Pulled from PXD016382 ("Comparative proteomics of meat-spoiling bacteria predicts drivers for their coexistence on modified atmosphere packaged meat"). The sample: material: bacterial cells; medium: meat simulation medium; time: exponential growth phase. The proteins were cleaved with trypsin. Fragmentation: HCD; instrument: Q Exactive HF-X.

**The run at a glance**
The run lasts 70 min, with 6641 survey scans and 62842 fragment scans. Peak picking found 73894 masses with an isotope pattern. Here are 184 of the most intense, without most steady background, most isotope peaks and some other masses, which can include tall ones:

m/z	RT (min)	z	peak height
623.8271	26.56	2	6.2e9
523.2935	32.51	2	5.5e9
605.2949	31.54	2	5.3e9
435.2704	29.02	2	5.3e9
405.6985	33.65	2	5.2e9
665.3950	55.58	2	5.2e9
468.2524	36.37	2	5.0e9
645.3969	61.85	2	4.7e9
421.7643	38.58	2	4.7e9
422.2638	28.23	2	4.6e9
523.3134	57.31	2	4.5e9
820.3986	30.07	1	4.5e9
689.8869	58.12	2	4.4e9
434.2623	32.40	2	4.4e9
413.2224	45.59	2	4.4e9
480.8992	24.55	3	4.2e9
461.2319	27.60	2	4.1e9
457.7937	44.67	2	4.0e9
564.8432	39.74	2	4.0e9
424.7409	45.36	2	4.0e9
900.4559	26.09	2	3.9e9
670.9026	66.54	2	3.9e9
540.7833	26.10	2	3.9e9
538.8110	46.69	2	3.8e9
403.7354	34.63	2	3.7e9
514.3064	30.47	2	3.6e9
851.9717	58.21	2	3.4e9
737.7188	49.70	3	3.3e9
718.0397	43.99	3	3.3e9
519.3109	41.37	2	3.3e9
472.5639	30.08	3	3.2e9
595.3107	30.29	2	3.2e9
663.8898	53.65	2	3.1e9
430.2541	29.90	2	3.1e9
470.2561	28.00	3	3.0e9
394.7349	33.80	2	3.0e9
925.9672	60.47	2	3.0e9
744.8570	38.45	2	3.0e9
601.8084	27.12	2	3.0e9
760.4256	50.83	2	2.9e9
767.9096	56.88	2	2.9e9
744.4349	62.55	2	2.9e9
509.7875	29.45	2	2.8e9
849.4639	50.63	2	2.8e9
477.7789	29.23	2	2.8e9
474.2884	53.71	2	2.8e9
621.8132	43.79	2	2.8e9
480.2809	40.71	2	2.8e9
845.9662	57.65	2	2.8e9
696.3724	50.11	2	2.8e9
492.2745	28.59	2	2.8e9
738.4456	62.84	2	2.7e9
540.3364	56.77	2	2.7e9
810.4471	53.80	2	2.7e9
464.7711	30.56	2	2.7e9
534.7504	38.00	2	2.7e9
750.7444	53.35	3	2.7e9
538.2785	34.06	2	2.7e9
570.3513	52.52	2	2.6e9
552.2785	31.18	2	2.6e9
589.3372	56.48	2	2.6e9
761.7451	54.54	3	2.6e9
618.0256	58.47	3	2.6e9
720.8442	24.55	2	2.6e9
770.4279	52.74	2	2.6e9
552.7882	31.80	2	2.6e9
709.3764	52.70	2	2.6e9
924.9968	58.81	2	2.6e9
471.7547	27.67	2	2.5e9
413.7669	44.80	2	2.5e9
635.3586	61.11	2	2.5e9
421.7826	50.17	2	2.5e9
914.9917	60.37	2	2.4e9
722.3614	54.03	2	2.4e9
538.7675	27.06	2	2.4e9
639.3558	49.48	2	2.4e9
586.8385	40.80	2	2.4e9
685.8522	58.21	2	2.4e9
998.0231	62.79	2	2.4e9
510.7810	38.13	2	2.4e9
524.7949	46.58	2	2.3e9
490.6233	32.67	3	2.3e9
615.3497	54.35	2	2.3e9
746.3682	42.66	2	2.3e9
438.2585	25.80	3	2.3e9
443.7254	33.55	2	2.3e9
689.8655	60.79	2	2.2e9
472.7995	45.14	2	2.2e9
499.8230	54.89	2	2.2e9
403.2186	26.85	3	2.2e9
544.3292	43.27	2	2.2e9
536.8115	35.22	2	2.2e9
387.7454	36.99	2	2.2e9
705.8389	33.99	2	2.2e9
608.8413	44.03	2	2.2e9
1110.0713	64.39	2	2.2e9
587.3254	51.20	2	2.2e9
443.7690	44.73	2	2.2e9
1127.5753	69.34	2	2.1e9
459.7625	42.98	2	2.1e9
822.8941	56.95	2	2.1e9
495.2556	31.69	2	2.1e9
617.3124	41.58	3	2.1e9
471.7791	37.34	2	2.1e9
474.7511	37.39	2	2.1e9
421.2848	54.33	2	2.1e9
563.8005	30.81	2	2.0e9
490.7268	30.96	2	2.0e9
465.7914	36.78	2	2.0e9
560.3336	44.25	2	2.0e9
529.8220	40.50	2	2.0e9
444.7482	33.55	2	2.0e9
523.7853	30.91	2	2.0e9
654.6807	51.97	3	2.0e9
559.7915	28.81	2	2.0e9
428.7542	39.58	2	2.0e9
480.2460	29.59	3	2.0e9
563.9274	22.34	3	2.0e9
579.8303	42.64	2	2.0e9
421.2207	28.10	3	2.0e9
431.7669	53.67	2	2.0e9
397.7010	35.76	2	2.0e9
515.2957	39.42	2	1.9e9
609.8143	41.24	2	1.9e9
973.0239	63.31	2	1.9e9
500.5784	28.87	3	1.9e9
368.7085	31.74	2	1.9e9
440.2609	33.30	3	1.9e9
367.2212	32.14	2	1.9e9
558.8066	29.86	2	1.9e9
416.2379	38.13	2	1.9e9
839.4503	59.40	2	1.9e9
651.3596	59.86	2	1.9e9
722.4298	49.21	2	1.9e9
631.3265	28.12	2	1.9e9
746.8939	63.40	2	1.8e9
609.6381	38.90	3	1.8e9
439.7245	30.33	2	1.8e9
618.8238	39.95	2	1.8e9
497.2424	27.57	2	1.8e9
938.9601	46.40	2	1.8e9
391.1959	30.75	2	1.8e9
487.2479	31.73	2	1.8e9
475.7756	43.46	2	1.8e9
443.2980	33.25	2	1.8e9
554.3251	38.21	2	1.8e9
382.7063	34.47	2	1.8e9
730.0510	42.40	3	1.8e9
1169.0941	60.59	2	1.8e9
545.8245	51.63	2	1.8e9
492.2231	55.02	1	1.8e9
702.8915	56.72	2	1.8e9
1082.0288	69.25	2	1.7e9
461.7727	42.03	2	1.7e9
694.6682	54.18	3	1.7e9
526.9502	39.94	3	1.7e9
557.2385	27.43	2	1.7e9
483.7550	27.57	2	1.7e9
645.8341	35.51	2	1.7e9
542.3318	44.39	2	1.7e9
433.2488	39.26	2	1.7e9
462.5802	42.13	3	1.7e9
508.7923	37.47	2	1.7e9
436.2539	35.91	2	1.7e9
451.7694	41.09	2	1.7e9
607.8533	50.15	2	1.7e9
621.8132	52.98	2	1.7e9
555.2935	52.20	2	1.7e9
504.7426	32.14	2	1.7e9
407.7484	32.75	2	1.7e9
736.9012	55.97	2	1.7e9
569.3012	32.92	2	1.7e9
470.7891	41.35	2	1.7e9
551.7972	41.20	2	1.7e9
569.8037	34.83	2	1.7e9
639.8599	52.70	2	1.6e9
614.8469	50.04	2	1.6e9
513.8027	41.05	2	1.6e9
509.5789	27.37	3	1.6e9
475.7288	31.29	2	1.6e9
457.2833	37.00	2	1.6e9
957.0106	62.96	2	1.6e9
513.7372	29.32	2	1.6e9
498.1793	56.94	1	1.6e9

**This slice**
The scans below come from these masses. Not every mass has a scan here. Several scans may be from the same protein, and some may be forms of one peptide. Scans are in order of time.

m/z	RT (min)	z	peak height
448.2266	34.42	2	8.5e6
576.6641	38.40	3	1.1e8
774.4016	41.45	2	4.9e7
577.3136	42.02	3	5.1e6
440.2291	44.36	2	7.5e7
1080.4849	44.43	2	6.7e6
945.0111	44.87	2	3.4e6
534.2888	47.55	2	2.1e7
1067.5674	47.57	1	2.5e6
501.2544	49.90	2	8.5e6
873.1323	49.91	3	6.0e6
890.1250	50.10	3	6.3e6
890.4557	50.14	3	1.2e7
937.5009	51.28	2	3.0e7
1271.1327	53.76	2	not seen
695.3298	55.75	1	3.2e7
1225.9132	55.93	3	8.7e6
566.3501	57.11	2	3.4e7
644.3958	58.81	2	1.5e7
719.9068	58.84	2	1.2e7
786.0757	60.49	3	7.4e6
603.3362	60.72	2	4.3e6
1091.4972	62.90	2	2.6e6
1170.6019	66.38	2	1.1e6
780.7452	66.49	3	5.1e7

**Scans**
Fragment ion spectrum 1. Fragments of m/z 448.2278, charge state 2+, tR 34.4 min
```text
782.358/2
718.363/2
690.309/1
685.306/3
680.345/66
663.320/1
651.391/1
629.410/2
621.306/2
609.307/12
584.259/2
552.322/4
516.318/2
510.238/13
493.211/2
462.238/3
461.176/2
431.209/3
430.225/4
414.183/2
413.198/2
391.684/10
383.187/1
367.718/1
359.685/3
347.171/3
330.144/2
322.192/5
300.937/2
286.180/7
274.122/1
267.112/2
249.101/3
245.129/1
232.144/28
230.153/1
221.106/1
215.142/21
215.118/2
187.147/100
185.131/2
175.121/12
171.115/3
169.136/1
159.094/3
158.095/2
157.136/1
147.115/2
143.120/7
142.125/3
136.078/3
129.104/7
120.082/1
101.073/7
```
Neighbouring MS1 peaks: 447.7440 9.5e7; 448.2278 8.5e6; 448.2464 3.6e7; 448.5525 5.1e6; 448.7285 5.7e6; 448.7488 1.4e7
Candidate: IPTM[+15.9949]DFR, probability 90%
Fragment assignments:
m/z 120.082: imm. F
m/z 158.095: y1-NH3
m/z 175.121: y1
m/z 322.192: y2
m/z 359.685: y6-CH4SO^2
m/z 391.684: y6^2
m/z 584.259: y4
m/z 621.306: y5-CH4SO
m/z 685.306: y5
m/z 718.363: y6-CH4SO
m/z 782.358: y6

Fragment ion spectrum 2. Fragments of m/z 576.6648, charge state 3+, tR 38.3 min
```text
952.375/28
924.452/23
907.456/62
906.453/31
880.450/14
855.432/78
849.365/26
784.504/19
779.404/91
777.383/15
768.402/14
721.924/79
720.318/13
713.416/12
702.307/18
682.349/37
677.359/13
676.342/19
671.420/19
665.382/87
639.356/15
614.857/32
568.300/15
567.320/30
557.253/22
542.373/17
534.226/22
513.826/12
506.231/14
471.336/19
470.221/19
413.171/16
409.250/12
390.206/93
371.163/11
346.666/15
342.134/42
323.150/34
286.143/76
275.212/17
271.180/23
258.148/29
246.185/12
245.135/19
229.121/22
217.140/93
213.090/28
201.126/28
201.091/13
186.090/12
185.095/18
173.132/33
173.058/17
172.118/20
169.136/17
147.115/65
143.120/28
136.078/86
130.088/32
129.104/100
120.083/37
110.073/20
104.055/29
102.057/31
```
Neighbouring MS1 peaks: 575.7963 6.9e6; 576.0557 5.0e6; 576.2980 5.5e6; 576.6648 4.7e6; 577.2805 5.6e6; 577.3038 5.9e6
Candidate: DGLLTSDNKIEAPVKK, probability 99%
Fragment assignments:
m/z 102.057: imm. E
m/z 129.104: y1-H2O
m/z 130.088: y1-NH3
m/z 147.115: y1
m/z 173.058: b2
m/z 258.148: a3
m/z 275.212: y2
m/z 286.143: b3
m/z 471.336: y4
m/z 513.826: y9^2
m/z 542.373: y5
m/z 614.857: y11^2
m/z 665.382: y12^2
m/z 671.420: y6
m/z 713.416: y13-NH3^2
m/z 721.924: y13^2
m/z 784.504: y7
Probably mixed in: ANHFSYETPDSAYVK (3+), giving b2 186.090, y2 246.185, b3 323.150, y3 409.250, b4 470.221, b5 557.253, y5 567.320, y6 682.349, b6 720.318, y7 779.404, b7 849.365, y8 880.450

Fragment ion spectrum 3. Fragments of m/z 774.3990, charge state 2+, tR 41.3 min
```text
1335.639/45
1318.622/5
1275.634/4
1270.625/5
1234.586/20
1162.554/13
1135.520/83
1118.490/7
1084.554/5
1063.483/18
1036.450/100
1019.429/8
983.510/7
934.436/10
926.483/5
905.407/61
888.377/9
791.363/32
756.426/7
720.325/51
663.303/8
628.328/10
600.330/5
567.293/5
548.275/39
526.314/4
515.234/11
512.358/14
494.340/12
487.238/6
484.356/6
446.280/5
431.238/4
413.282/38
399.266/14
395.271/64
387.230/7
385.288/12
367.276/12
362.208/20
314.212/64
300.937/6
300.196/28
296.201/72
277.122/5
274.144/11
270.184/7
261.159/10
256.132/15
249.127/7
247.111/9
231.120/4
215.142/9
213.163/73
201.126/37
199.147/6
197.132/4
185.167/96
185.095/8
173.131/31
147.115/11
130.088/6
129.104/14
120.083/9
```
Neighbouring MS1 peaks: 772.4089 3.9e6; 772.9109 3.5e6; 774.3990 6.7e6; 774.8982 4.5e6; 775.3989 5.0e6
Candidate: VITVVMNAGDGETNK, probability 99%
Fragment assignments:
m/z 129.104: y1-H2O
m/z 130.088: y1-NH3
m/z 147.115: y1
m/z 173.131: internal TV-CO
m/z 185.167: a2
m/z 197.132: internal IT-H2O
m/z 199.147: internal VV
m/z 201.126: internal TV
m/z 213.163: b2
m/z 215.142: internal IT
m/z 231.120: internal VM
m/z 261.159: y2
m/z 296.201: b3-H2O
m/z 300.196: internal TVV
m/z 314.212: b3
m/z 362.208: y3
m/z 385.288: a4
m/z 395.271: b4-H2O
m/z 413.282: b4
m/z 431.238: internal TVVM
m/z 494.340: b5-H2O
m/z 548.275: y5
m/z 663.303: y6
m/z 720.325: y7
m/z 791.363: y8
m/z 888.377: y9-NH3
m/z 905.407: y9
m/z 1019.429: y10-NH3
m/z 1036.450: y10
m/z 1118.490: y11-NH3
m/z 1135.520: y11
m/z 1234.586: y12
m/z 1270.625: b13-NH3
m/z 1318.622: y13-NH3
m/z 1335.639: y13
Probably mixed in: TTALVESQWEEQK (2+), giving b3 274.144, b4 387.230, y7 934.436, y8 1063.483, y9 1162.554, y10 1275.634

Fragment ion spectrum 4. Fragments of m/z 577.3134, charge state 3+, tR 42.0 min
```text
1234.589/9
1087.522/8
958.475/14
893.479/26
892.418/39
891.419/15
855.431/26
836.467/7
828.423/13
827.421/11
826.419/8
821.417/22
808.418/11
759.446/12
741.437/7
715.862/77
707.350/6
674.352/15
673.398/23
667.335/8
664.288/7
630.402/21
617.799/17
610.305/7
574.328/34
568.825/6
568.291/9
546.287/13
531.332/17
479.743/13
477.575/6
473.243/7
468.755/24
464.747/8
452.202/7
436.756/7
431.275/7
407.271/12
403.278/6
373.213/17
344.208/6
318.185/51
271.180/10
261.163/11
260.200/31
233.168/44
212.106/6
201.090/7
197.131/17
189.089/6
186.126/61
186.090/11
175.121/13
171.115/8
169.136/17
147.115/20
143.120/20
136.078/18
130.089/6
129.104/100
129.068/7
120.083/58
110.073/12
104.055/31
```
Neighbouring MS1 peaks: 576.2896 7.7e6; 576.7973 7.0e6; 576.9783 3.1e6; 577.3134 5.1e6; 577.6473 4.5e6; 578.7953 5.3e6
Candidate: none found

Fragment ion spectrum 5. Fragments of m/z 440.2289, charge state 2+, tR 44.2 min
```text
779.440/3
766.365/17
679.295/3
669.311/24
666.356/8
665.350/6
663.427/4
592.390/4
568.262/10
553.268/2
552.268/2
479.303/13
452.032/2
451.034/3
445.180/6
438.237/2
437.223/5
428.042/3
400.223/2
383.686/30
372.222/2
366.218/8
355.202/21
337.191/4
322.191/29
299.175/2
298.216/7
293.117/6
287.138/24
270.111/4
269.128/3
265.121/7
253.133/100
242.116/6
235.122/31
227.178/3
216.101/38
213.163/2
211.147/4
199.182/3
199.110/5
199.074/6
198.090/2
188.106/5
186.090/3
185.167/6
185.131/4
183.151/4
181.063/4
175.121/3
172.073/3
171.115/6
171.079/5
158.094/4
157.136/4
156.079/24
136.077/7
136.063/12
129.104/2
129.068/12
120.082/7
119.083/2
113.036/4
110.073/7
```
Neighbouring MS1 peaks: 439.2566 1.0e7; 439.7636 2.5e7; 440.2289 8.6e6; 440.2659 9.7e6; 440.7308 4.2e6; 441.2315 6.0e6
Relative to scan 1, the neutral mass is about 16.00 Da lighter. Recurring here: that scan's y1 and y2. Shifted by that mass, divided by the ion's charge: that scan's y4 to 568.262, y5 to 669.311, y6 to 766.365, y6^2 to 383.686.
Candidate: IPTMDFR, probability 99%
Fragment assignments:
m/z 120.082: imm. F
m/z 158.094: y1-NH3
m/z 175.121: y1
m/z 183.151: a2
m/z 211.147: b2
m/z 322.191: y2
m/z 383.686: y6^2
m/z 437.223: y3
m/z 445.180: internal PTMD
m/z 568.262: y4
m/z 669.311: y5
m/z 766.365: y6

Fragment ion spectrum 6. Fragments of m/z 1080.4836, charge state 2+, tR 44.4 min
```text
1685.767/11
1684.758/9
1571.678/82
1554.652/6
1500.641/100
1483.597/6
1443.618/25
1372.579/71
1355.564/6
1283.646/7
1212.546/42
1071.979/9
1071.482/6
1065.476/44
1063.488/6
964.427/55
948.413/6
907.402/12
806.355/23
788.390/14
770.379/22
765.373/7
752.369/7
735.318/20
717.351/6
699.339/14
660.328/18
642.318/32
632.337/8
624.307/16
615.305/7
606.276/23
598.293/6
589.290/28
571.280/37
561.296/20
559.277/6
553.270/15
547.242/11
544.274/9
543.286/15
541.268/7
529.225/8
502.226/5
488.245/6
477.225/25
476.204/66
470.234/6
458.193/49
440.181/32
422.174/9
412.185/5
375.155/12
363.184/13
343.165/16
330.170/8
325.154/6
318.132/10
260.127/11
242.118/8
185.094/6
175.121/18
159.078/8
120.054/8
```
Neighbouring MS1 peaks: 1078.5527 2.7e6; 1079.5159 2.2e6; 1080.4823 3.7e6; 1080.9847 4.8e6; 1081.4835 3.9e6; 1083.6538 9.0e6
Candidate: TGTTDIAGAC[+57.0215]FTGTAEENGMR, probability 99%
Fragment assignments:
m/z 159.078: b2
m/z 175.121: y1
m/z 242.118: b3-H2O
m/z 260.127: b3
m/z 318.132: internal TTD
m/z 330.170: internal TDI
m/z 343.165: b4-H2O
m/z 363.184: y3
m/z 375.155: internal GTTD
m/z 458.193: b5-H2O
m/z 476.204: b5
m/z 477.225: y4
m/z 561.296: a6
m/z 571.280: b6-H2O
m/z 589.290: b6
m/z 606.276: y5
m/z 632.337: a7
m/z 642.318: b7-H2O
m/z 660.328: b7
m/z 699.339: b8-H2O
m/z 717.351: b8
m/z 735.318: y6
m/z 770.379: b9-H2O
m/z 788.390: b9
m/z 806.355: y7
m/z 907.402: y8
m/z 948.413: b10
m/z 964.427: y9
m/z 1065.476: y10
m/z 1071.482: p-H2O^2
m/z 1071.979: p-NH3^2
m/z 1212.546: y11
m/z 1355.564: y12-NH3
m/z 1372.579: y12
m/z 1443.618: y13
m/z 1500.641: y14
m/z 1554.652: y15-NH3
m/z 1571.678: y15
m/z 1684.758: y16
m/z 1685.767: y16 M+1

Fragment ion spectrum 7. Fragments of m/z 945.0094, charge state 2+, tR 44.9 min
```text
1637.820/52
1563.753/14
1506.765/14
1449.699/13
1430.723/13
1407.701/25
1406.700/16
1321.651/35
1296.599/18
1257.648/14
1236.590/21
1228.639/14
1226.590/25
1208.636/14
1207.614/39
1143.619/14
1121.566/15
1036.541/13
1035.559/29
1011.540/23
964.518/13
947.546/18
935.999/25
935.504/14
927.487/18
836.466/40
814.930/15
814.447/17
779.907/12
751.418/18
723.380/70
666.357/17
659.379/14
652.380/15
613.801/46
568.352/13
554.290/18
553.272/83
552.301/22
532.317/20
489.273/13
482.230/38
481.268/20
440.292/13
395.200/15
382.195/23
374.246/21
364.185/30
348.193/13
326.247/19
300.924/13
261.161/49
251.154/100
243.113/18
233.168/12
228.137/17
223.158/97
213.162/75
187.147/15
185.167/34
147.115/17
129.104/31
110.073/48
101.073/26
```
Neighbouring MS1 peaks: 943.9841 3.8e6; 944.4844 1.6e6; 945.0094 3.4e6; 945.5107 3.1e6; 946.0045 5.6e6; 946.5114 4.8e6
Candidate: VLLNQNGDAQLGIASM[+15.9949]TK, probability 99%
Fragment assignments:
m/z 101.073: imm. Q
m/z 129.104: y1-H2O
m/z 147.115: y1
m/z 185.167: a2
m/z 213.162: b2
m/z 326.247: b3
m/z 395.200: y3
m/z 440.292: b4
m/z 482.230: y4
m/z 489.273: y5-CH4SO
m/z 553.272: y5
m/z 568.352: b5
m/z 659.379: y7-CH4SO
m/z 666.357: y6
m/z 723.380: y7
m/z 836.466: y8
m/z 935.999: p-H2O^2
m/z 964.518: y9
m/z 1035.559: y10
m/z 1143.619: y12-CH4SO
m/z 1207.614: y12
m/z 1321.651: y13
m/z 1563.753: y15

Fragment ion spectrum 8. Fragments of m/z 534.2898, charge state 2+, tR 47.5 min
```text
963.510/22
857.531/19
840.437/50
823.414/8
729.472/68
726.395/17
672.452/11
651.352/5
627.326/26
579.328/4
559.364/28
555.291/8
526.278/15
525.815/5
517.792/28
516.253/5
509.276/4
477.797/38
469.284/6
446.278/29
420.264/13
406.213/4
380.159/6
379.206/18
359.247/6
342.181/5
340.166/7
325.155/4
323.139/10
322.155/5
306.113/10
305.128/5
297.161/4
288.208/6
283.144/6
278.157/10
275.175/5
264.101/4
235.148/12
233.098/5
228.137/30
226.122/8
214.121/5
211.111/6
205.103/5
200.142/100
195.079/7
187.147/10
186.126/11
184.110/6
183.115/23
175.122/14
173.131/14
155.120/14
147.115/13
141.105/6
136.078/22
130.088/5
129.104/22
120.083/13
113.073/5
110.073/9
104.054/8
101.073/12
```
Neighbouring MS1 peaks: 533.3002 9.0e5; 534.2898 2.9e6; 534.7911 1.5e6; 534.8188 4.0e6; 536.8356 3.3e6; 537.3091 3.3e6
Candidate: NLNVTFTMK, probability 99%
Fragment assignments:
m/z 104.054: imm. M
m/z 120.083: imm. F
m/z 129.104: y1-H2O
m/z 130.088: y1-NH3
m/z 147.115: y1
m/z 200.142: a2
m/z 211.111: b2-NH3
m/z 228.137: b2
m/z 278.157: y2
m/z 325.155: b3-NH3
m/z 342.181: b3
m/z 379.206: y3
m/z 526.278: y4
m/z 627.326: y5
m/z 726.395: y6
m/z 823.414: y7-NH3
m/z 840.437: y7
Probably mixed in: NPQGLISALR (2+), giving y1 175.122, y2 288.208, b3 340.166, y3 359.247, y4 446.278, y5 559.364, y6 672.452, y7 729.472, y8 857.531

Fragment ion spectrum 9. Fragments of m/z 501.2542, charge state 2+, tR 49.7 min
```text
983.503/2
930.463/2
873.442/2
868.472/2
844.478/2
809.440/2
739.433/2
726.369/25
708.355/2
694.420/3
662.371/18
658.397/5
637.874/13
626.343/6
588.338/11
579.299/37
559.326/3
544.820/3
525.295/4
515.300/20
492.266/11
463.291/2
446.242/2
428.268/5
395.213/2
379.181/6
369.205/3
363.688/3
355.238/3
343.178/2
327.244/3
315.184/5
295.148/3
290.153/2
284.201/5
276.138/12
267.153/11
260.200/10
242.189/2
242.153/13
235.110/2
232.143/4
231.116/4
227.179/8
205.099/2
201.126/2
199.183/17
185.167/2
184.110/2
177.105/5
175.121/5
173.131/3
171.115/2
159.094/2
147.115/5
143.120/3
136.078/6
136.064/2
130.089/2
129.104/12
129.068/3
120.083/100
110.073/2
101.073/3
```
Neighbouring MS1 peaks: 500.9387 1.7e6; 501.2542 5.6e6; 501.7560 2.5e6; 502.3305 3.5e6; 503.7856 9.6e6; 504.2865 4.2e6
Candidate: AGFFSLM[+15.9949]GR, probability 99%
Fragment assignments:
m/z 101.073: a2
m/z 120.083: imm. F
m/z 129.068: b2
m/z 173.131: internal SL-CO
m/z 175.121: y1
m/z 177.105: internal GF-CO
m/z 201.126: internal SL
m/z 205.099: internal GF
m/z 232.143: y2
m/z 235.110: internal FS
m/z 267.153: internal FF-CO
m/z 276.138: b3
m/z 290.153: y5^2
m/z 295.148: internal FF
m/z 315.184: y3-CH4SO
m/z 363.688: y6^2
m/z 379.181: y3
m/z 428.268: y4-CH4SO
m/z 492.266: y4
m/z 515.300: y5-CH4SO
m/z 579.299: y5
m/z 662.371: y6-CH4SO
m/z 708.355: y6-H2O
m/z 726.369: y6
m/z 809.440: y7-CH4SO
m/z 873.442: y7
m/z 930.463: y8

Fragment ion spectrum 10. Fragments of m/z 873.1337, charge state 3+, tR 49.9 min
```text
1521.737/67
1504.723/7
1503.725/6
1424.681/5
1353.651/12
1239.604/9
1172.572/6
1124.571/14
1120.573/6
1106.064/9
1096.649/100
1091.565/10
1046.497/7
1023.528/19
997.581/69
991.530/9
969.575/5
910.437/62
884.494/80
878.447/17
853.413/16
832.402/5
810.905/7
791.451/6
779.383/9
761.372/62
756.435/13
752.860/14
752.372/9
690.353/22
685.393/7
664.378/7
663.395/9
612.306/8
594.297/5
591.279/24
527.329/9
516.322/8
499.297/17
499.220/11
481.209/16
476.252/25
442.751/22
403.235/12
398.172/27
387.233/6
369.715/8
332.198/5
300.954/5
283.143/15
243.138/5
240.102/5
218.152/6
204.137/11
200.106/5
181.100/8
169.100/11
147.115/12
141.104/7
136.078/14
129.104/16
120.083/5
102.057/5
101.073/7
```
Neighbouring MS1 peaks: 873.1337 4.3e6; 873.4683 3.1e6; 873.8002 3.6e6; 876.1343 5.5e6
Candidate: KGLEVGTAQIVPANDTLGYVDGSQGK, probability 99%
Fragment assignments:
m/z 101.073: imm. Q
m/z 102.057: imm. E
m/z 129.104: y1-H2O
m/z 136.078: imm. Y
m/z 141.104: b3-H2O^2
m/z 147.115: y1
m/z 169.100: b2-NH3
m/z 200.106: internal AQ
m/z 204.137: y2
m/z 243.138: internal LE
m/z 283.143: internal PAN
m/z 332.198: y3
m/z 369.715: b8-H2O^2
m/z 398.172: internal PAND
m/z 442.751: b9^2
m/z 476.252: y5
m/z 499.220: internal PANDT
m/z 499.297: b10^2
m/z 527.329: b5
m/z 591.279: y6
m/z 612.306: internal PANDTL
m/z 685.393: b7
m/z 690.353: y7
m/z 752.372: y15-H2O^2
m/z 752.860: y15-NH3^2
m/z 756.435: b8
m/z 761.372: y15^2
m/z 810.905: y16^2
m/z 853.413: y8
m/z 884.494: b9
m/z 910.437: y9
m/z 997.581: b10
m/z 1023.528: y10
m/z 1091.565: b22-NH3^2
m/z 1096.649: b11
m/z 1124.571: y11
m/z 1239.604: y12
m/z 1353.651: y13
m/z 1424.681: y14
m/z 1503.725: y15-H2O
m/z 1504.723: y15-NH3
m/z 1521.737: y15

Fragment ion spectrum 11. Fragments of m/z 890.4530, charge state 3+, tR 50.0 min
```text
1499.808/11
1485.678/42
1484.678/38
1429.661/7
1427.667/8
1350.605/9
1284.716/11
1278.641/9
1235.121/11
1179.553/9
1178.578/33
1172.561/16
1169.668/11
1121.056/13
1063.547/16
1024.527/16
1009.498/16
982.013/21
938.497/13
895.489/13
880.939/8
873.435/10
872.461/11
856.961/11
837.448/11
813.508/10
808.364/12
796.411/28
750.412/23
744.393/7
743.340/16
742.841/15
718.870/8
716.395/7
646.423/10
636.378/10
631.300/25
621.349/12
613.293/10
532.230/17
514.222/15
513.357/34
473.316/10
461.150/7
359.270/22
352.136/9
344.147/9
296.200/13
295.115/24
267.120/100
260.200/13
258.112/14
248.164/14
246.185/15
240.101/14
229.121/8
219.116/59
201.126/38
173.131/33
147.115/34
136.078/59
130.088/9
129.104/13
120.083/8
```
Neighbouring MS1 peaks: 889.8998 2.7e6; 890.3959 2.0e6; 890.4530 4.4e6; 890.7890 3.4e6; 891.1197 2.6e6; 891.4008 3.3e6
Candidate: LSIDDYSYNVSQN[+0.9840]NELSNVPLRK, probability 85%; LSIDDYSYNVSQNN[+0.9840]ELSNVPLRK, probability 15%
The site of the modification is ambiguous.
Fragment assignments (top candidate):
m/z 129.104: y1-H2O
m/z 130.088: y1-NH3
m/z 136.078: imm. Y
m/z 147.115: y1
m/z 173.131: a2
m/z 201.126: b2
m/z 296.200: b3-H2O
m/z 513.357: y4
m/z 750.412: y13^2
m/z 813.508: y7
m/z 856.961: y15^2
m/z 938.497: y16^2
m/z 982.013: y17^2
m/z 1063.547: y18^2
m/z 1121.056: y19^2
m/z 1169.668: y10
m/z 1178.578: y20^2
m/z 1235.121: y21^2
m/z 1278.641: y22^2
m/z 1284.716: y11
m/z 1499.808: y13

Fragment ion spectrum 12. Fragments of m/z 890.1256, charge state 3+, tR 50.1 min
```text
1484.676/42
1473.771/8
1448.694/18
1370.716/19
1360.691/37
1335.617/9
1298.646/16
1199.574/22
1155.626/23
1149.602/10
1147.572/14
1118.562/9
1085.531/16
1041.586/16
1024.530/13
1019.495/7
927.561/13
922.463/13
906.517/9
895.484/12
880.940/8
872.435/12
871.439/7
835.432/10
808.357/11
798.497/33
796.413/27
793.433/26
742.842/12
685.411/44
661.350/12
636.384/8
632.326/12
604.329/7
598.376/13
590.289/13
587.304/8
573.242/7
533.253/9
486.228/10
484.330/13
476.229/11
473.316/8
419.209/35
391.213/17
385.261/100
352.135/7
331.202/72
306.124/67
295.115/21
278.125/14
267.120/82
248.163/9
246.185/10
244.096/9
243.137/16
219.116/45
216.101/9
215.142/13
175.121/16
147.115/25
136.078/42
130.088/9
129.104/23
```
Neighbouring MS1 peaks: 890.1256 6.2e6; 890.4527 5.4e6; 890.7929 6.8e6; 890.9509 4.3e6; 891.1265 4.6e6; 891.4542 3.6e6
Candidate: KLSIDDYSYNVSQNNELSNVPLR, probability 99%
Fragment assignments:
m/z 136.078: imm. Y
m/z 175.121: y1
m/z 385.261: y3
m/z 484.330: y4
m/z 598.376: y5
m/z 685.411: y6
m/z 798.497: y7
m/z 835.432: b7
m/z 922.463: b8
m/z 1041.586: y9
m/z 1085.531: b9
m/z 1155.626: y10
m/z 1199.574: b10
m/z 1298.646: b11
m/z 1370.716: y12

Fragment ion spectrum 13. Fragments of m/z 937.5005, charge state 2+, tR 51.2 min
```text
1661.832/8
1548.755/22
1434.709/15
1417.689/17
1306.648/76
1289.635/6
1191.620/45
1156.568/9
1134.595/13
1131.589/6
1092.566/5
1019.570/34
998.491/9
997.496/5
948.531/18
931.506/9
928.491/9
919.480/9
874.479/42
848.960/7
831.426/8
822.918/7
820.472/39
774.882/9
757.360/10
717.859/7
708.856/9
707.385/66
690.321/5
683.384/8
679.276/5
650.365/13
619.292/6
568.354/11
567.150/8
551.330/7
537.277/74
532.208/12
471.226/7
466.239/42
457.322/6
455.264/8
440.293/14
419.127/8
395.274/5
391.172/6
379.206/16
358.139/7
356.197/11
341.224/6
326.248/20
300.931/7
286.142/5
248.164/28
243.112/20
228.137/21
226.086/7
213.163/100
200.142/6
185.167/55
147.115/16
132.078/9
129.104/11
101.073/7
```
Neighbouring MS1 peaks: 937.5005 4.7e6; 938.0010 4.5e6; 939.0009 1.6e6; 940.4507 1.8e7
Against scan 7, this peptide measures about 15.02 Da lighter. Shared peaks include that scan's b2, b3, b4, b5 and y1. Shifted by that mass: scan 7's y13 to 1306.648, y15 to 1548.755.
Candidate: VLLNQN[+0.9840]GDAQLGIASMTK, probability 99%
Fragment assignments:
m/z 101.073: imm. Q
m/z 129.104: y1-H2O
m/z 147.115: y1
m/z 185.167: a2
m/z 200.142: internal LN-CO
m/z 213.163: b2
m/z 228.137: internal LN
m/z 243.112: internal NQ
m/z 248.164: y2
m/z 326.248: b3
m/z 341.224: internal LLN
m/z 356.197: internal LNQ
m/z 358.139: internal NQN[+0.9840]
m/z 379.206: y3
m/z 391.172: internal ASMT
m/z 440.293: b4
m/z 466.239: y4
m/z 471.226: internal LNQN[+0.9840]
m/z 537.277: y5
m/z 551.330: b5-NH3
m/z 568.354: b5
m/z 650.365: y6
m/z 683.384: b6
m/z 707.385: y7
m/z 708.856: y14-H2O^2
m/z 717.859: y14^2
m/z 774.882: y15^2
m/z 820.472: y8
m/z 831.426: y16^2
m/z 928.491: p-H2O^2
m/z 931.506: y9-NH3
m/z 948.531: y9
m/z 1019.570: y10
m/z 1134.595: y11
m/z 1191.620: y12
m/z 1306.648: y13
m/z 1417.689: y14-NH3
m/z 1434.709: y14
m/z 1548.755: y15
m/z 1661.832: y16

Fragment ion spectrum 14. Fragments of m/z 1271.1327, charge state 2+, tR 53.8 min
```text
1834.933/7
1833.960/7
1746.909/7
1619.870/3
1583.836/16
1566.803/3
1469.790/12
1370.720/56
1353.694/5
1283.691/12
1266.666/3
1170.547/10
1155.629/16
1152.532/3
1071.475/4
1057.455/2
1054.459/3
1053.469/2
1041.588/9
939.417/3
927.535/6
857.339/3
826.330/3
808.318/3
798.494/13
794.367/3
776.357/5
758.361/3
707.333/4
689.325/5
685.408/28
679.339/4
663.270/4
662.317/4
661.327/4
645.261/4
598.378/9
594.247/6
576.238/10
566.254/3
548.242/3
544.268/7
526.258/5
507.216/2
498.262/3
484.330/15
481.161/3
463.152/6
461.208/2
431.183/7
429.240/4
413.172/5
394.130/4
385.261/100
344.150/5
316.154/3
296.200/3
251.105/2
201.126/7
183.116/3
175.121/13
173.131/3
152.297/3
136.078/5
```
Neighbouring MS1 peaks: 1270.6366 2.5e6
Candidate: LSIDDYSYNVSQNNELSNVPLR picked at isotope +1, probability 99%
Fragment assignments:
m/z 136.078: imm. Y
m/z 173.131: a2
m/z 175.121: y1
m/z 183.116: b2-H2O
m/z 201.126: b2
m/z 251.105: internal YS
m/z 296.200: b3-H2O
m/z 316.154: internal SID
m/z 344.150: internal IDD
m/z 385.261: y3
m/z 394.130: internal DDY
m/z 429.240: b4
m/z 431.183: internal SIDD
m/z 481.161: internal DDYS
m/z 484.330: y4
m/z 507.216: internal IDDY
m/z 526.258: b5-H2O
m/z 544.268: b5
m/z 598.378: y5
m/z 679.339: a6
m/z 685.408: y6
m/z 689.325: b6-H2O
m/z 707.333: b6
m/z 776.357: b7-H2O
m/z 794.367: b7
m/z 798.494: y7
m/z 927.535: y8
m/z 939.417: b8-H2O
m/z 1041.588: y9
m/z 1053.469: b9-H2O
m/z 1054.459: b9-NH3
m/z 1071.475: b9
m/z 1152.532: b10-H2O
m/z 1155.629: y10
m/z 1170.547: b10
m/z 1266.666: y11-NH3
m/z 1283.691: y11
m/z 1353.694: y12-NH3
m/z 1370.720: y12
m/z 1469.790: y13
m/z 1566.803: y14-NH3
m/z 1583.836: y14
m/z 1746.909: y15

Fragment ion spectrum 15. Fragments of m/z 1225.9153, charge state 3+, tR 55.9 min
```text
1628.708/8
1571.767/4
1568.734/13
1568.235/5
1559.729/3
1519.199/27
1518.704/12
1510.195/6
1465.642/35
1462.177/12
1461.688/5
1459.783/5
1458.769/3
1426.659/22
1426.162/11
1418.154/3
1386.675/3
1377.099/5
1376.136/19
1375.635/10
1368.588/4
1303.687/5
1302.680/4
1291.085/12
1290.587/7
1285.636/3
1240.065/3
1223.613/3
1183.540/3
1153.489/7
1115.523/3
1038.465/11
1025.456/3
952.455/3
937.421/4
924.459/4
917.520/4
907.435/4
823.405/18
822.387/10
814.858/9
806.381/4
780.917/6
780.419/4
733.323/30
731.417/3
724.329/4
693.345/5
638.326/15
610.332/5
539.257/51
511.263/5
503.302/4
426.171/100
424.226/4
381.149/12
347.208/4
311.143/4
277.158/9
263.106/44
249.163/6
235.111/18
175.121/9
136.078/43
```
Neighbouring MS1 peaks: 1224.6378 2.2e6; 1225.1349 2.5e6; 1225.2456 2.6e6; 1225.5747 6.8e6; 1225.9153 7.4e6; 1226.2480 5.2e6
Candidate: DFYLVNATGLTNSDLHGNIYPGSADTDENTMTAR picked at isotope +2, probability 95%
Fragment assignments:
m/z 136.078: imm. Y
m/z 175.121: y1
m/z 235.111: a2
m/z 249.163: internal YL-CO
m/z 263.106: b2
m/z 277.158: internal YL
m/z 311.143: internal FY
m/z 347.208: y3
m/z 424.226: internal FYL
m/z 426.171: b3
m/z 511.263: a4
m/z 539.257: b4
m/z 610.332: a5
m/z 638.326: b5
m/z 693.345: y6
m/z 733.323: y14^2
m/z 806.381: b7-NH3
m/z 814.858: y15^2
m/z 822.387: y7
m/z 823.405: b7
m/z 907.435: b8-NH3
m/z 924.459: b8
m/z 937.421: y8
m/z 1025.456: y19^2
m/z 1038.465: y9
m/z 1153.489: y10
m/z 1240.065: y23^2
m/z 1290.587: y24^2
m/z 1291.085: y24^2 M+1
m/z 1368.588: y13
m/z 1375.635: y26^2
m/z 1376.136: y26^2 M+1
m/z 1418.154: b27-NH3^2
m/z 1426.162: y27^2
m/z 1426.659: y27^2 M+1
m/z 1461.688: y28^2
m/z 1462.177: y28^2 M+1
m/z 1465.642: y14
m/z 1510.195: y29-NH3^2
m/z 1518.704: y29^2
m/z 1519.199: y29^2 M+1
m/z 1559.729: y30-NH3^2
m/z 1568.235: y30^2
m/z 1568.734: y30^2 M+1
m/z 1628.708: y15

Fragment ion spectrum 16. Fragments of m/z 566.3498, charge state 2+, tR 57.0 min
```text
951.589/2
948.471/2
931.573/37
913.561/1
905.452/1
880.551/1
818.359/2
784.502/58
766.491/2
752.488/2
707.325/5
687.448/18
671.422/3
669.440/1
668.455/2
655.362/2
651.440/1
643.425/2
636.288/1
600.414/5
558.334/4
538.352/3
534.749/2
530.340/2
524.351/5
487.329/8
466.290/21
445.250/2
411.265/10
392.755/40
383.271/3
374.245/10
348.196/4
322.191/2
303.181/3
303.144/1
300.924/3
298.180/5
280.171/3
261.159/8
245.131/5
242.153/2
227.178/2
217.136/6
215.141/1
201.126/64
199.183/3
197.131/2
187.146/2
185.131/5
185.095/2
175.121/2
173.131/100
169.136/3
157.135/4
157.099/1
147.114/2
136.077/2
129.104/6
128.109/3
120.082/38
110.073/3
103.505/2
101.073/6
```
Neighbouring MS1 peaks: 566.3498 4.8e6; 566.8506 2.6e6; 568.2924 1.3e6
Candidate: TVFPSLLIGGK, probability 99%
Fragment assignments:
m/z 120.082: imm. F
m/z 129.104: y1-H2O
m/z 147.114: y1
m/z 157.099: internal PS-CO
m/z 173.131: a2
m/z 185.095: internal PS
m/z 199.183: internal LL-CO
m/z 201.126: b2
m/z 217.136: internal FP-CO
m/z 227.178: internal LL
m/z 245.131: internal FP
m/z 261.159: y3
m/z 280.171: internal PSL-H2O
m/z 298.180: internal PSL
m/z 348.196: b3
m/z 374.245: y4
m/z 392.755: y8^2
m/z 411.265: internal PSLL
m/z 445.250: b4
m/z 466.290: y9^2
m/z 487.329: y5
m/z 524.351: internal PSLLI
m/z 600.414: y6
m/z 669.440: y7-H2O
m/z 687.448: y7
m/z 766.491: y8-H2O
m/z 784.502: y8
m/z 913.561: y9-H2O
m/z 931.573: y9

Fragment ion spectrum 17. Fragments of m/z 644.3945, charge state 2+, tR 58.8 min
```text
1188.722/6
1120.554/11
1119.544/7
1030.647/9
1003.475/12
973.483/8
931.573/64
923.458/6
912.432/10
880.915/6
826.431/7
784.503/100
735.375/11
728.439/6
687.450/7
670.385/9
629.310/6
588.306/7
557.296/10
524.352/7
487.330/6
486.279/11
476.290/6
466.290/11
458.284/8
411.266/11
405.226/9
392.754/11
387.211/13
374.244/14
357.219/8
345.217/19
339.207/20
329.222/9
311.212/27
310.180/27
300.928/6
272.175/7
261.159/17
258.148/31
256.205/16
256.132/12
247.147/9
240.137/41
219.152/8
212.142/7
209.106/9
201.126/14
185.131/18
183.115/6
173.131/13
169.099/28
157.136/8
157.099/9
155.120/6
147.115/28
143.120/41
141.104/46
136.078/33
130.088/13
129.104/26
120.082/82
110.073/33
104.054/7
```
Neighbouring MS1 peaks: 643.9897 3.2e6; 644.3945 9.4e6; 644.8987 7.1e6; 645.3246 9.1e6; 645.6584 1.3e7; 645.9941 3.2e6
Against scan 16, the neutral mass is about 156.09 Da heavier. Shared peaks include scan 16's y3, y4, y5, y7, y8, y8^2, y9 and y9^2. Moved by the same mass: scan 16's b2 to 357.219 (b4 here).
Candidate: VGTVFPSLLIGGK, probability 99%
Fragment assignments:
m/z 120.082: imm. F
m/z 129.104: a2
m/z 130.088: y1-NH3
m/z 147.115: y1
m/z 157.099: b2
m/z 173.131: internal TV-CO
m/z 183.115: internal TV-H2O
m/z 201.126: internal TV
m/z 219.152: internal VF-CO
m/z 240.137: b3-H2O
m/z 247.147: internal VF
m/z 258.148: b3
m/z 261.159: y3
m/z 329.222: a4
m/z 339.207: b4-H2O
m/z 357.219: b4
m/z 374.244: y4
m/z 392.754: y8^2
m/z 411.266: internal PSLL
m/z 466.290: y9^2
m/z 486.279: b5-H2O
m/z 487.330: y5
m/z 524.352: internal PSLLI
m/z 687.450: y7
m/z 784.503: y8
m/z 931.573: y9
m/z 1030.647: y10
m/z 1188.722: y12

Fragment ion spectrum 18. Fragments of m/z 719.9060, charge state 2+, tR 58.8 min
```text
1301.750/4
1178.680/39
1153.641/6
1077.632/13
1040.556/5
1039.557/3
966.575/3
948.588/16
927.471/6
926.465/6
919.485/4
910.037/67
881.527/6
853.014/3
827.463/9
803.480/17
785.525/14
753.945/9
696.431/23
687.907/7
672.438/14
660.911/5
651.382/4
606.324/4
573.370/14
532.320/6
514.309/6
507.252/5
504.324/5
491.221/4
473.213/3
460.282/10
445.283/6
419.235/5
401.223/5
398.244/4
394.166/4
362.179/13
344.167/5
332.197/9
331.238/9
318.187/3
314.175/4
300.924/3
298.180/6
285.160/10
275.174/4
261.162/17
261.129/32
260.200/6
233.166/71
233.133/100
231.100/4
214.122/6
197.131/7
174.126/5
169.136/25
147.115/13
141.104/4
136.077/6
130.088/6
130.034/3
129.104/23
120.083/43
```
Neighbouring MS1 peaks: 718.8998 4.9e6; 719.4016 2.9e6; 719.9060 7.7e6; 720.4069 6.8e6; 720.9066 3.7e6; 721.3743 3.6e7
Candidate: M[+15.9949]ITEYLVLEAIK, probability 99%
Fragment assignments:
m/z 129.104: y1-H2O
m/z 130.088: y1-NH3
m/z 136.077: imm. Y
m/z 147.115: y1
m/z 197.131: b2-CH4SO
m/z 233.133: a2
m/z 260.200: y2
m/z 261.129: b2
m/z 298.180: b3-CH4SO
m/z 314.175: internal LEA
m/z 331.238: y3
m/z 344.167: b3-H2O
m/z 362.179: b3
m/z 394.166: internal TEY
m/z 460.282: y4
m/z 473.213: b4-H2O
m/z 491.221: b4
m/z 507.252: internal ITEY
m/z 573.370: y5
m/z 672.438: y6
m/z 687.907: p-CH4SO^2
m/z 785.525: y7
m/z 948.588: y8
m/z 1077.632: y9
m/z 1178.680: y10

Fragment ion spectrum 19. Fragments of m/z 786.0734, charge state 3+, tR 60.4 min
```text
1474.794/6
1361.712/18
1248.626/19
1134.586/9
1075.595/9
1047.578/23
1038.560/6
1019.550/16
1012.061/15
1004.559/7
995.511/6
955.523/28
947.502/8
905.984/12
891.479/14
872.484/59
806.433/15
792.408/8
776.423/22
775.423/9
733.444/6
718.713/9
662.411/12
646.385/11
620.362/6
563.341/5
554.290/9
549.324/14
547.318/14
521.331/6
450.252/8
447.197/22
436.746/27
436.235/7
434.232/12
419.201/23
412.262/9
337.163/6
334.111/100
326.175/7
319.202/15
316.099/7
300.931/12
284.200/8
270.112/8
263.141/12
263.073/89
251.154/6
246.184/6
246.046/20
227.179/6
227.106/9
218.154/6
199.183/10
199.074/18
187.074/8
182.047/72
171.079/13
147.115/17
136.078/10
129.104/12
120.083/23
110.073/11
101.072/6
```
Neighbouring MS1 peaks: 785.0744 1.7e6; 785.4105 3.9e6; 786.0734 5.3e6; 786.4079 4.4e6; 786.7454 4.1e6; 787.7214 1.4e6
Candidate: DM[+15.9949]AIVAQHLLNDFPEVLDTAK, probability 90%
Fragment assignments:
m/z 101.072: imm. Q
m/z 110.073: imm. H
m/z 120.083: imm. F
m/z 129.104: y1-H2O
m/z 147.115: y1
m/z 199.074: b2-CH4SO
m/z 199.183: internal LL-CO
m/z 218.154: y2
m/z 227.106: internal PE
m/z 227.179: internal LL
m/z 251.154: internal HL
m/z 263.073: b2
m/z 270.112: b3-CH4SO
m/z 284.200: internal AIV
m/z 316.099: b3-H2O
m/z 319.202: y3
m/z 326.175: internal PEV
m/z 334.111: b3
m/z 412.262: internal IVAQ
m/z 419.201: a4
m/z 434.232: y4
m/z 436.235: internal VAQH
m/z 436.746: y8^2
m/z 447.197: b4
m/z 450.252: internal AQHL
m/z 547.318: y5
m/z 554.290: internal PEVLD
m/z 646.385: y6
m/z 775.423: y7
m/z 806.433: y14^2
m/z 872.484: y8
m/z 905.984: y16^2
m/z 955.523: y17^2
m/z 995.511: b9
m/z 1012.061: y18^2
m/z 1019.550: y9
m/z 1047.578: y19^2
m/z 1134.586: y10
m/z 1248.626: y11
m/z 1361.712: y12
m/z 1474.794: y13

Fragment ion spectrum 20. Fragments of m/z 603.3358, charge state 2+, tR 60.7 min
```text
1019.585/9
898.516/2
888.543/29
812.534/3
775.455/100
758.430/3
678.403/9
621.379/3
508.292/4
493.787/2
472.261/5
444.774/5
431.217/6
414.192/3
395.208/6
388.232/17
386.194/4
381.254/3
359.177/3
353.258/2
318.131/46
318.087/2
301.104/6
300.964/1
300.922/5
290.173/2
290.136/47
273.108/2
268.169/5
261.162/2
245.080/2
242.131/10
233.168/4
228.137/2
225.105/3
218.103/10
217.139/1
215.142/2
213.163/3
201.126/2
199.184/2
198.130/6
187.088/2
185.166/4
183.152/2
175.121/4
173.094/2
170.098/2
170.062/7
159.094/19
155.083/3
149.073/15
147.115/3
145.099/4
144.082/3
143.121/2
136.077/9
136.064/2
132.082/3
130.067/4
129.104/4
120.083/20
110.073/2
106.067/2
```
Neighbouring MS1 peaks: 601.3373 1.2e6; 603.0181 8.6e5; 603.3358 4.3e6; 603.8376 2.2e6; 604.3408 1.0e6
Candidate: WMLPGLIYGR, probability 99%
Fragment assignments:
m/z 136.077: imm. Y
m/z 155.083: internal PG
m/z 159.094: imm. W
m/z 175.121: y1
m/z 268.169: internal LPG
m/z 290.136: a2
m/z 318.131: b2
m/z 381.254: internal LPGL
m/z 388.232: y7^2
m/z 395.208: y3
m/z 431.217: b3
m/z 444.774: y8^2
m/z 508.292: y4
m/z 621.379: y5
m/z 678.403: y6
m/z 758.430: y7-NH3
m/z 775.455: y7
m/z 888.543: y8
m/z 1019.585: y9

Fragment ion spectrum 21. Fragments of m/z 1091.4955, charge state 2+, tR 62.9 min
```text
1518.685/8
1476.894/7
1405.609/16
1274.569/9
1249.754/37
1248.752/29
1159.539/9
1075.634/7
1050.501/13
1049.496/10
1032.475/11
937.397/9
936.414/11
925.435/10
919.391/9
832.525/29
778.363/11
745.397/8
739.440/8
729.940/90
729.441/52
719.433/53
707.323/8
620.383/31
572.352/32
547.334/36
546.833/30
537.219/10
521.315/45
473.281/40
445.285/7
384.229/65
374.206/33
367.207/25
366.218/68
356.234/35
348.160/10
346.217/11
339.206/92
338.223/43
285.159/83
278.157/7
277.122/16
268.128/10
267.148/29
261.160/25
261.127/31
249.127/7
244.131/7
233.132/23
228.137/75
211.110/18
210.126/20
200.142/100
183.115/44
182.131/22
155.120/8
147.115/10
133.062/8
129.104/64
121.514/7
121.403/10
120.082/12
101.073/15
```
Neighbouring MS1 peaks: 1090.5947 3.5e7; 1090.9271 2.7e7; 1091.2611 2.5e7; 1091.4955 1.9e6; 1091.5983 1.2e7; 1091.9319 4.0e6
Candidate: FEATSQIMDYAFANWEMK, probability 90%
Fragment assignments:
m/z 101.073: imm. Q
m/z 120.082: imm. F
m/z 129.104: y1-H2O
m/z 147.115: y1
m/z 249.127: a2
m/z 261.127: y2-NH3
m/z 277.122: b2
m/z 278.157: y2
m/z 348.160: b3
m/z 707.323: y5
m/z 778.363: y6
m/z 925.435: y7
m/z 1159.539: y9
m/z 1274.569: y10
m/z 1405.609: y11
m/z 1518.685: y12

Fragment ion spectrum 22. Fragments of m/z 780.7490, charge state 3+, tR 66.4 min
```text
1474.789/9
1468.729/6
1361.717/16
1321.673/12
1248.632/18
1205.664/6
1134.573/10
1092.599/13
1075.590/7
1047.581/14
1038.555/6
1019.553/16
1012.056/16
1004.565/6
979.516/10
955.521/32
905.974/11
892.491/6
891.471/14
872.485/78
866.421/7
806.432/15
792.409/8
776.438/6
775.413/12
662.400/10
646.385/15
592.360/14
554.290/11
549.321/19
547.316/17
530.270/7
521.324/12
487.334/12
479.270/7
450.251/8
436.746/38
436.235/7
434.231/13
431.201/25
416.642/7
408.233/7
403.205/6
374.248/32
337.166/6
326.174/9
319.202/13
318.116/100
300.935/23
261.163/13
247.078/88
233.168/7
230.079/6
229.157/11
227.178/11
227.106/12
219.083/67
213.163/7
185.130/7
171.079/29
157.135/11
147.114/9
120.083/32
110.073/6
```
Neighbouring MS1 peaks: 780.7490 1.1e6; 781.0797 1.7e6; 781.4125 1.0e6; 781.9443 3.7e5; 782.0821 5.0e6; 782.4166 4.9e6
Compared with scan 19, the neutral mass is about 15.97 Da lighter. Recurring here: that scan's y11, y12, y13, y14^2, y16^2, y17^2, y18^2 and y19^2. Shifted by that mass: scan 19's b9 to 979.516.
Candidate: DMAIVAQHLLNDFPEVLDTAK, probability 99%
Fragment assignments:
m/z 110.073: imm. H
m/z 120.083: imm. F
m/z 147.114: y1
m/z 157.135: internal AI-CO
m/z 185.130: internal AI
m/z 213.163: internal IV
m/z 219.083: a2
m/z 227.106: internal PE
m/z 227.178: internal LL
m/z 230.079: internal ND
m/z 247.078: b2
m/z 318.116: b3
m/z 319.202: y3
m/z 326.174: internal PEV
m/z 337.166: internal AQH
m/z 403.205: a4
m/z 431.201: b4
m/z 434.231: y4
m/z 436.235: internal VAQH
m/z 436.746: y8^2
m/z 450.251: internal AQHL
m/z 530.270: b5
m/z 547.316: y5
m/z 554.290: internal PEVLD
m/z 646.385: y6
m/z 806.432: y14^2
m/z 866.421: b8
m/z 872.485: y8
m/z 905.974: y16^2
m/z 955.521: y17^2
m/z 979.516: b9
m/z 1012.056: y18^2
m/z 1019.553: y9
m/z 1047.581: y19^2
m/z 1092.599: b10
m/z 1134.573: y10
m/z 1248.632: y11
m/z 1321.673: b12
m/z 1361.717: y12
m/z 1468.729: b13
m/z 1474.789: y13

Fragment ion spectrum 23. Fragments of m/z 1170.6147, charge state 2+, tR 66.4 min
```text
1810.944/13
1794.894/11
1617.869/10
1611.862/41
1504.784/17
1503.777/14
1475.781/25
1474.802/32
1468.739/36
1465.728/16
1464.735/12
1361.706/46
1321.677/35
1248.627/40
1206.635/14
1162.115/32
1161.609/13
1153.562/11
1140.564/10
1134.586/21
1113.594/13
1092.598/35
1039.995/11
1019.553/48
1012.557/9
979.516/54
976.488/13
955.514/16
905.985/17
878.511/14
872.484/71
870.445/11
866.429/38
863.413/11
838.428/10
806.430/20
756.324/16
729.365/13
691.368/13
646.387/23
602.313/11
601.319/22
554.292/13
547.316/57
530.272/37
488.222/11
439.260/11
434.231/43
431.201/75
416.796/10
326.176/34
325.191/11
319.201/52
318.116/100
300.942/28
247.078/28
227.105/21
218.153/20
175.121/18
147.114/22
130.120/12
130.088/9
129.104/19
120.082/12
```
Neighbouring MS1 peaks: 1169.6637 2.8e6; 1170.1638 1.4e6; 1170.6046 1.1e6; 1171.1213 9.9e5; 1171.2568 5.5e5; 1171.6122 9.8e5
Same neutral mass as scan 22, at another charge and at about the same time. Shared peaks include scan 22's y9, y10, y11, y12, y13, y14^2, y16^2 and y17^2.
Candidate: DMAIVAQHLLNDFPEVLDTAK, probability 99%
Fragment assignments:
m/z 120.082: imm. F
m/z 129.104: y1-H2O
m/z 130.088: y1-NH3
m/z 147.114: y1
m/z 218.153: y2
m/z 227.105: internal PE
m/z 247.078: b2
m/z 318.116: b3
m/z 319.201: y3
m/z 326.176: internal PEV
m/z 431.201: b4
m/z 434.231: y4
m/z 439.260: internal PEVL
m/z 530.272: b5
m/z 547.316: y5
m/z 554.292: internal PEVLD
m/z 646.387: y6
m/z 729.365: b7
m/z 806.430: y14^2
m/z 866.429: b8
m/z 872.484: y8
m/z 905.985: y16^2
m/z 955.514: y17^2
m/z 979.516: b9
m/z 1019.553: y9
m/z 1092.598: b10
m/z 1134.586: y10
m/z 1161.609: p-H2O^2
m/z 1162.115: p-NH3^2
m/z 1206.635: b11
m/z 1248.627: y11
m/z 1321.677: b12
m/z 1361.706: y12
m/z 1468.739: b13
m/z 1474.802: y13
m/z 1611.862: y14
m/z 1810.944: y16

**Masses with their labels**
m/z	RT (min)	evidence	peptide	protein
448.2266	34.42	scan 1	IPTM[+15.9949]DFR	serine-type D-Ala-D-Ala carboxypeptidase (A0AAW9K5Y1)
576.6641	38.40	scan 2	DGLLTSDNKIEAPVKK	serine-type D-Ala-D-Ala carboxypeptidase (A0AAW9K5Y1)
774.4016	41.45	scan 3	VITVVMNAGDGETNK	serine-type D-Ala-D-Ala carboxypeptidase (A0AAW9K5Y1)
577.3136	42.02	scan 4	unknown	-
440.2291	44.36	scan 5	IPTMDFR	serine-type D-Ala-D-Ala carboxypeptidase (A0AAW9K5Y1)
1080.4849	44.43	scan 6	TGTTDIAGAC[+57.0215]FTGTAEENGMR	serine-type D-Ala-D-Ala carboxypeptidase (A0AAW9K5Y1)
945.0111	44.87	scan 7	VLLNQNGDAQLGIASM[+15.9949]TK	serine-type D-Ala-D-Ala carboxypeptidase (A0AAW9K5Y1)
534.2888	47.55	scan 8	NLNVTFTMK	serine-type D-Ala-D-Ala carboxypeptidase (A0AAW9K5Y1)
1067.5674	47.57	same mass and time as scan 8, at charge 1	NLNVTFTMK	serine-type D-Ala-D-Ala carboxypeptidase (A0AAW9K5Y1)
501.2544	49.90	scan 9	AGFFSLM[+15.9949]GR	serine-type D-Ala-D-Ala carboxypeptidase (A0AAW9K5Y1)
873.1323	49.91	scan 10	KGLEVGTAQIVPANDTLGYVDGSQGK	serine-type D-Ala-D-Ala carboxypeptidase (A0AAW9K5Y1)
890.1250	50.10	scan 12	KLSIDDYSYNVSQNNELSNVPLR	serine-type D-Ala-D-Ala carboxypeptidase (A0AAW9K5Y1)
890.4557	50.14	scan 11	LSIDDYSYNVSQN[+0.9840]NELSNVPLRK (site uncertain)	serine-type D-Ala-D-Ala carboxypeptidase (A0AAW9K5Y1)
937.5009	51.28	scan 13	VLLNQN[+0.9840]GDAQLGIASMTK	serine-type D-Ala-D-Ala carboxypeptidase (A0AAW9K5Y1)
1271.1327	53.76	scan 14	LSIDDYSYNVSQNNELSNVPLR picked at isotope +1	serine-type D-Ala-D-Ala carboxypeptidase (A0AAW9K5Y1)
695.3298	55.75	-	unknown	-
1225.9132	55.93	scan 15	DFYLVNATGLTNSDLHGNIYPGSADTDENTMTAR picked at isotope +2	serine-type D-Ala-D-Ala carboxypeptidase (A0AAW9K5Y1)
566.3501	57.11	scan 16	TVFPSLLIGGK	serine-type D-Ala-D-Ala carboxypeptidase (A0AAW9K5Y1)
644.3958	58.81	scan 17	VGTVFPSLLIGGK	serine-type D-Ala-D-Ala carboxypeptidase (A0AAW9K5Y1)
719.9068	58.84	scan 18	M[+15.9949]ITEYLVLEAIK	serine-type D-Ala-D-Ala carboxypeptidase (A0AAW9K5Y1)
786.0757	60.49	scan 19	DM[+15.9949]AIVAQHLLNDFPEVLDTAK	serine-type D-Ala-D-Ala carboxypeptidase (A0AAW9K5Y1)
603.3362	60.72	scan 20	WMLPGLIYGR	serine-type D-Ala-D-Ala carboxypeptidase (A0AAW9K5Y1)
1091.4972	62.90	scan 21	FEATSQIMDYAFANWEMK	serine-type D-Ala-D-Ala carboxypeptidase (A0AAW9K5Y1)
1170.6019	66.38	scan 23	DMAIVAQHLLNDFPEVLDTAK	serine-type D-Ala-D-Ala carboxypeptidase (A0AAW9K5Y1)
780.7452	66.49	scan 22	DMAIVAQHLLNDFPEVLDTAK	serine-type D-Ala-D-Ala carboxypeptidase (A0AAW9K5Y1)

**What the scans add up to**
- Scans 1, 2, 3, 5, 6, 7, 8, 9, 10, 11, 12, 13, 14, 15, 16, 17, 18, 19, 20, 21, 22 and 23: 18 peptides of serine-type D-Ala-D-Ala carboxypeptidase (RAK27_15080, A0AAW9K5Y1). These scans cover residues 17-29, 54-83, 92-115, 166-227, 241-250, 258-293, 297-314, 359-408 and 421-429 of its 439 residues.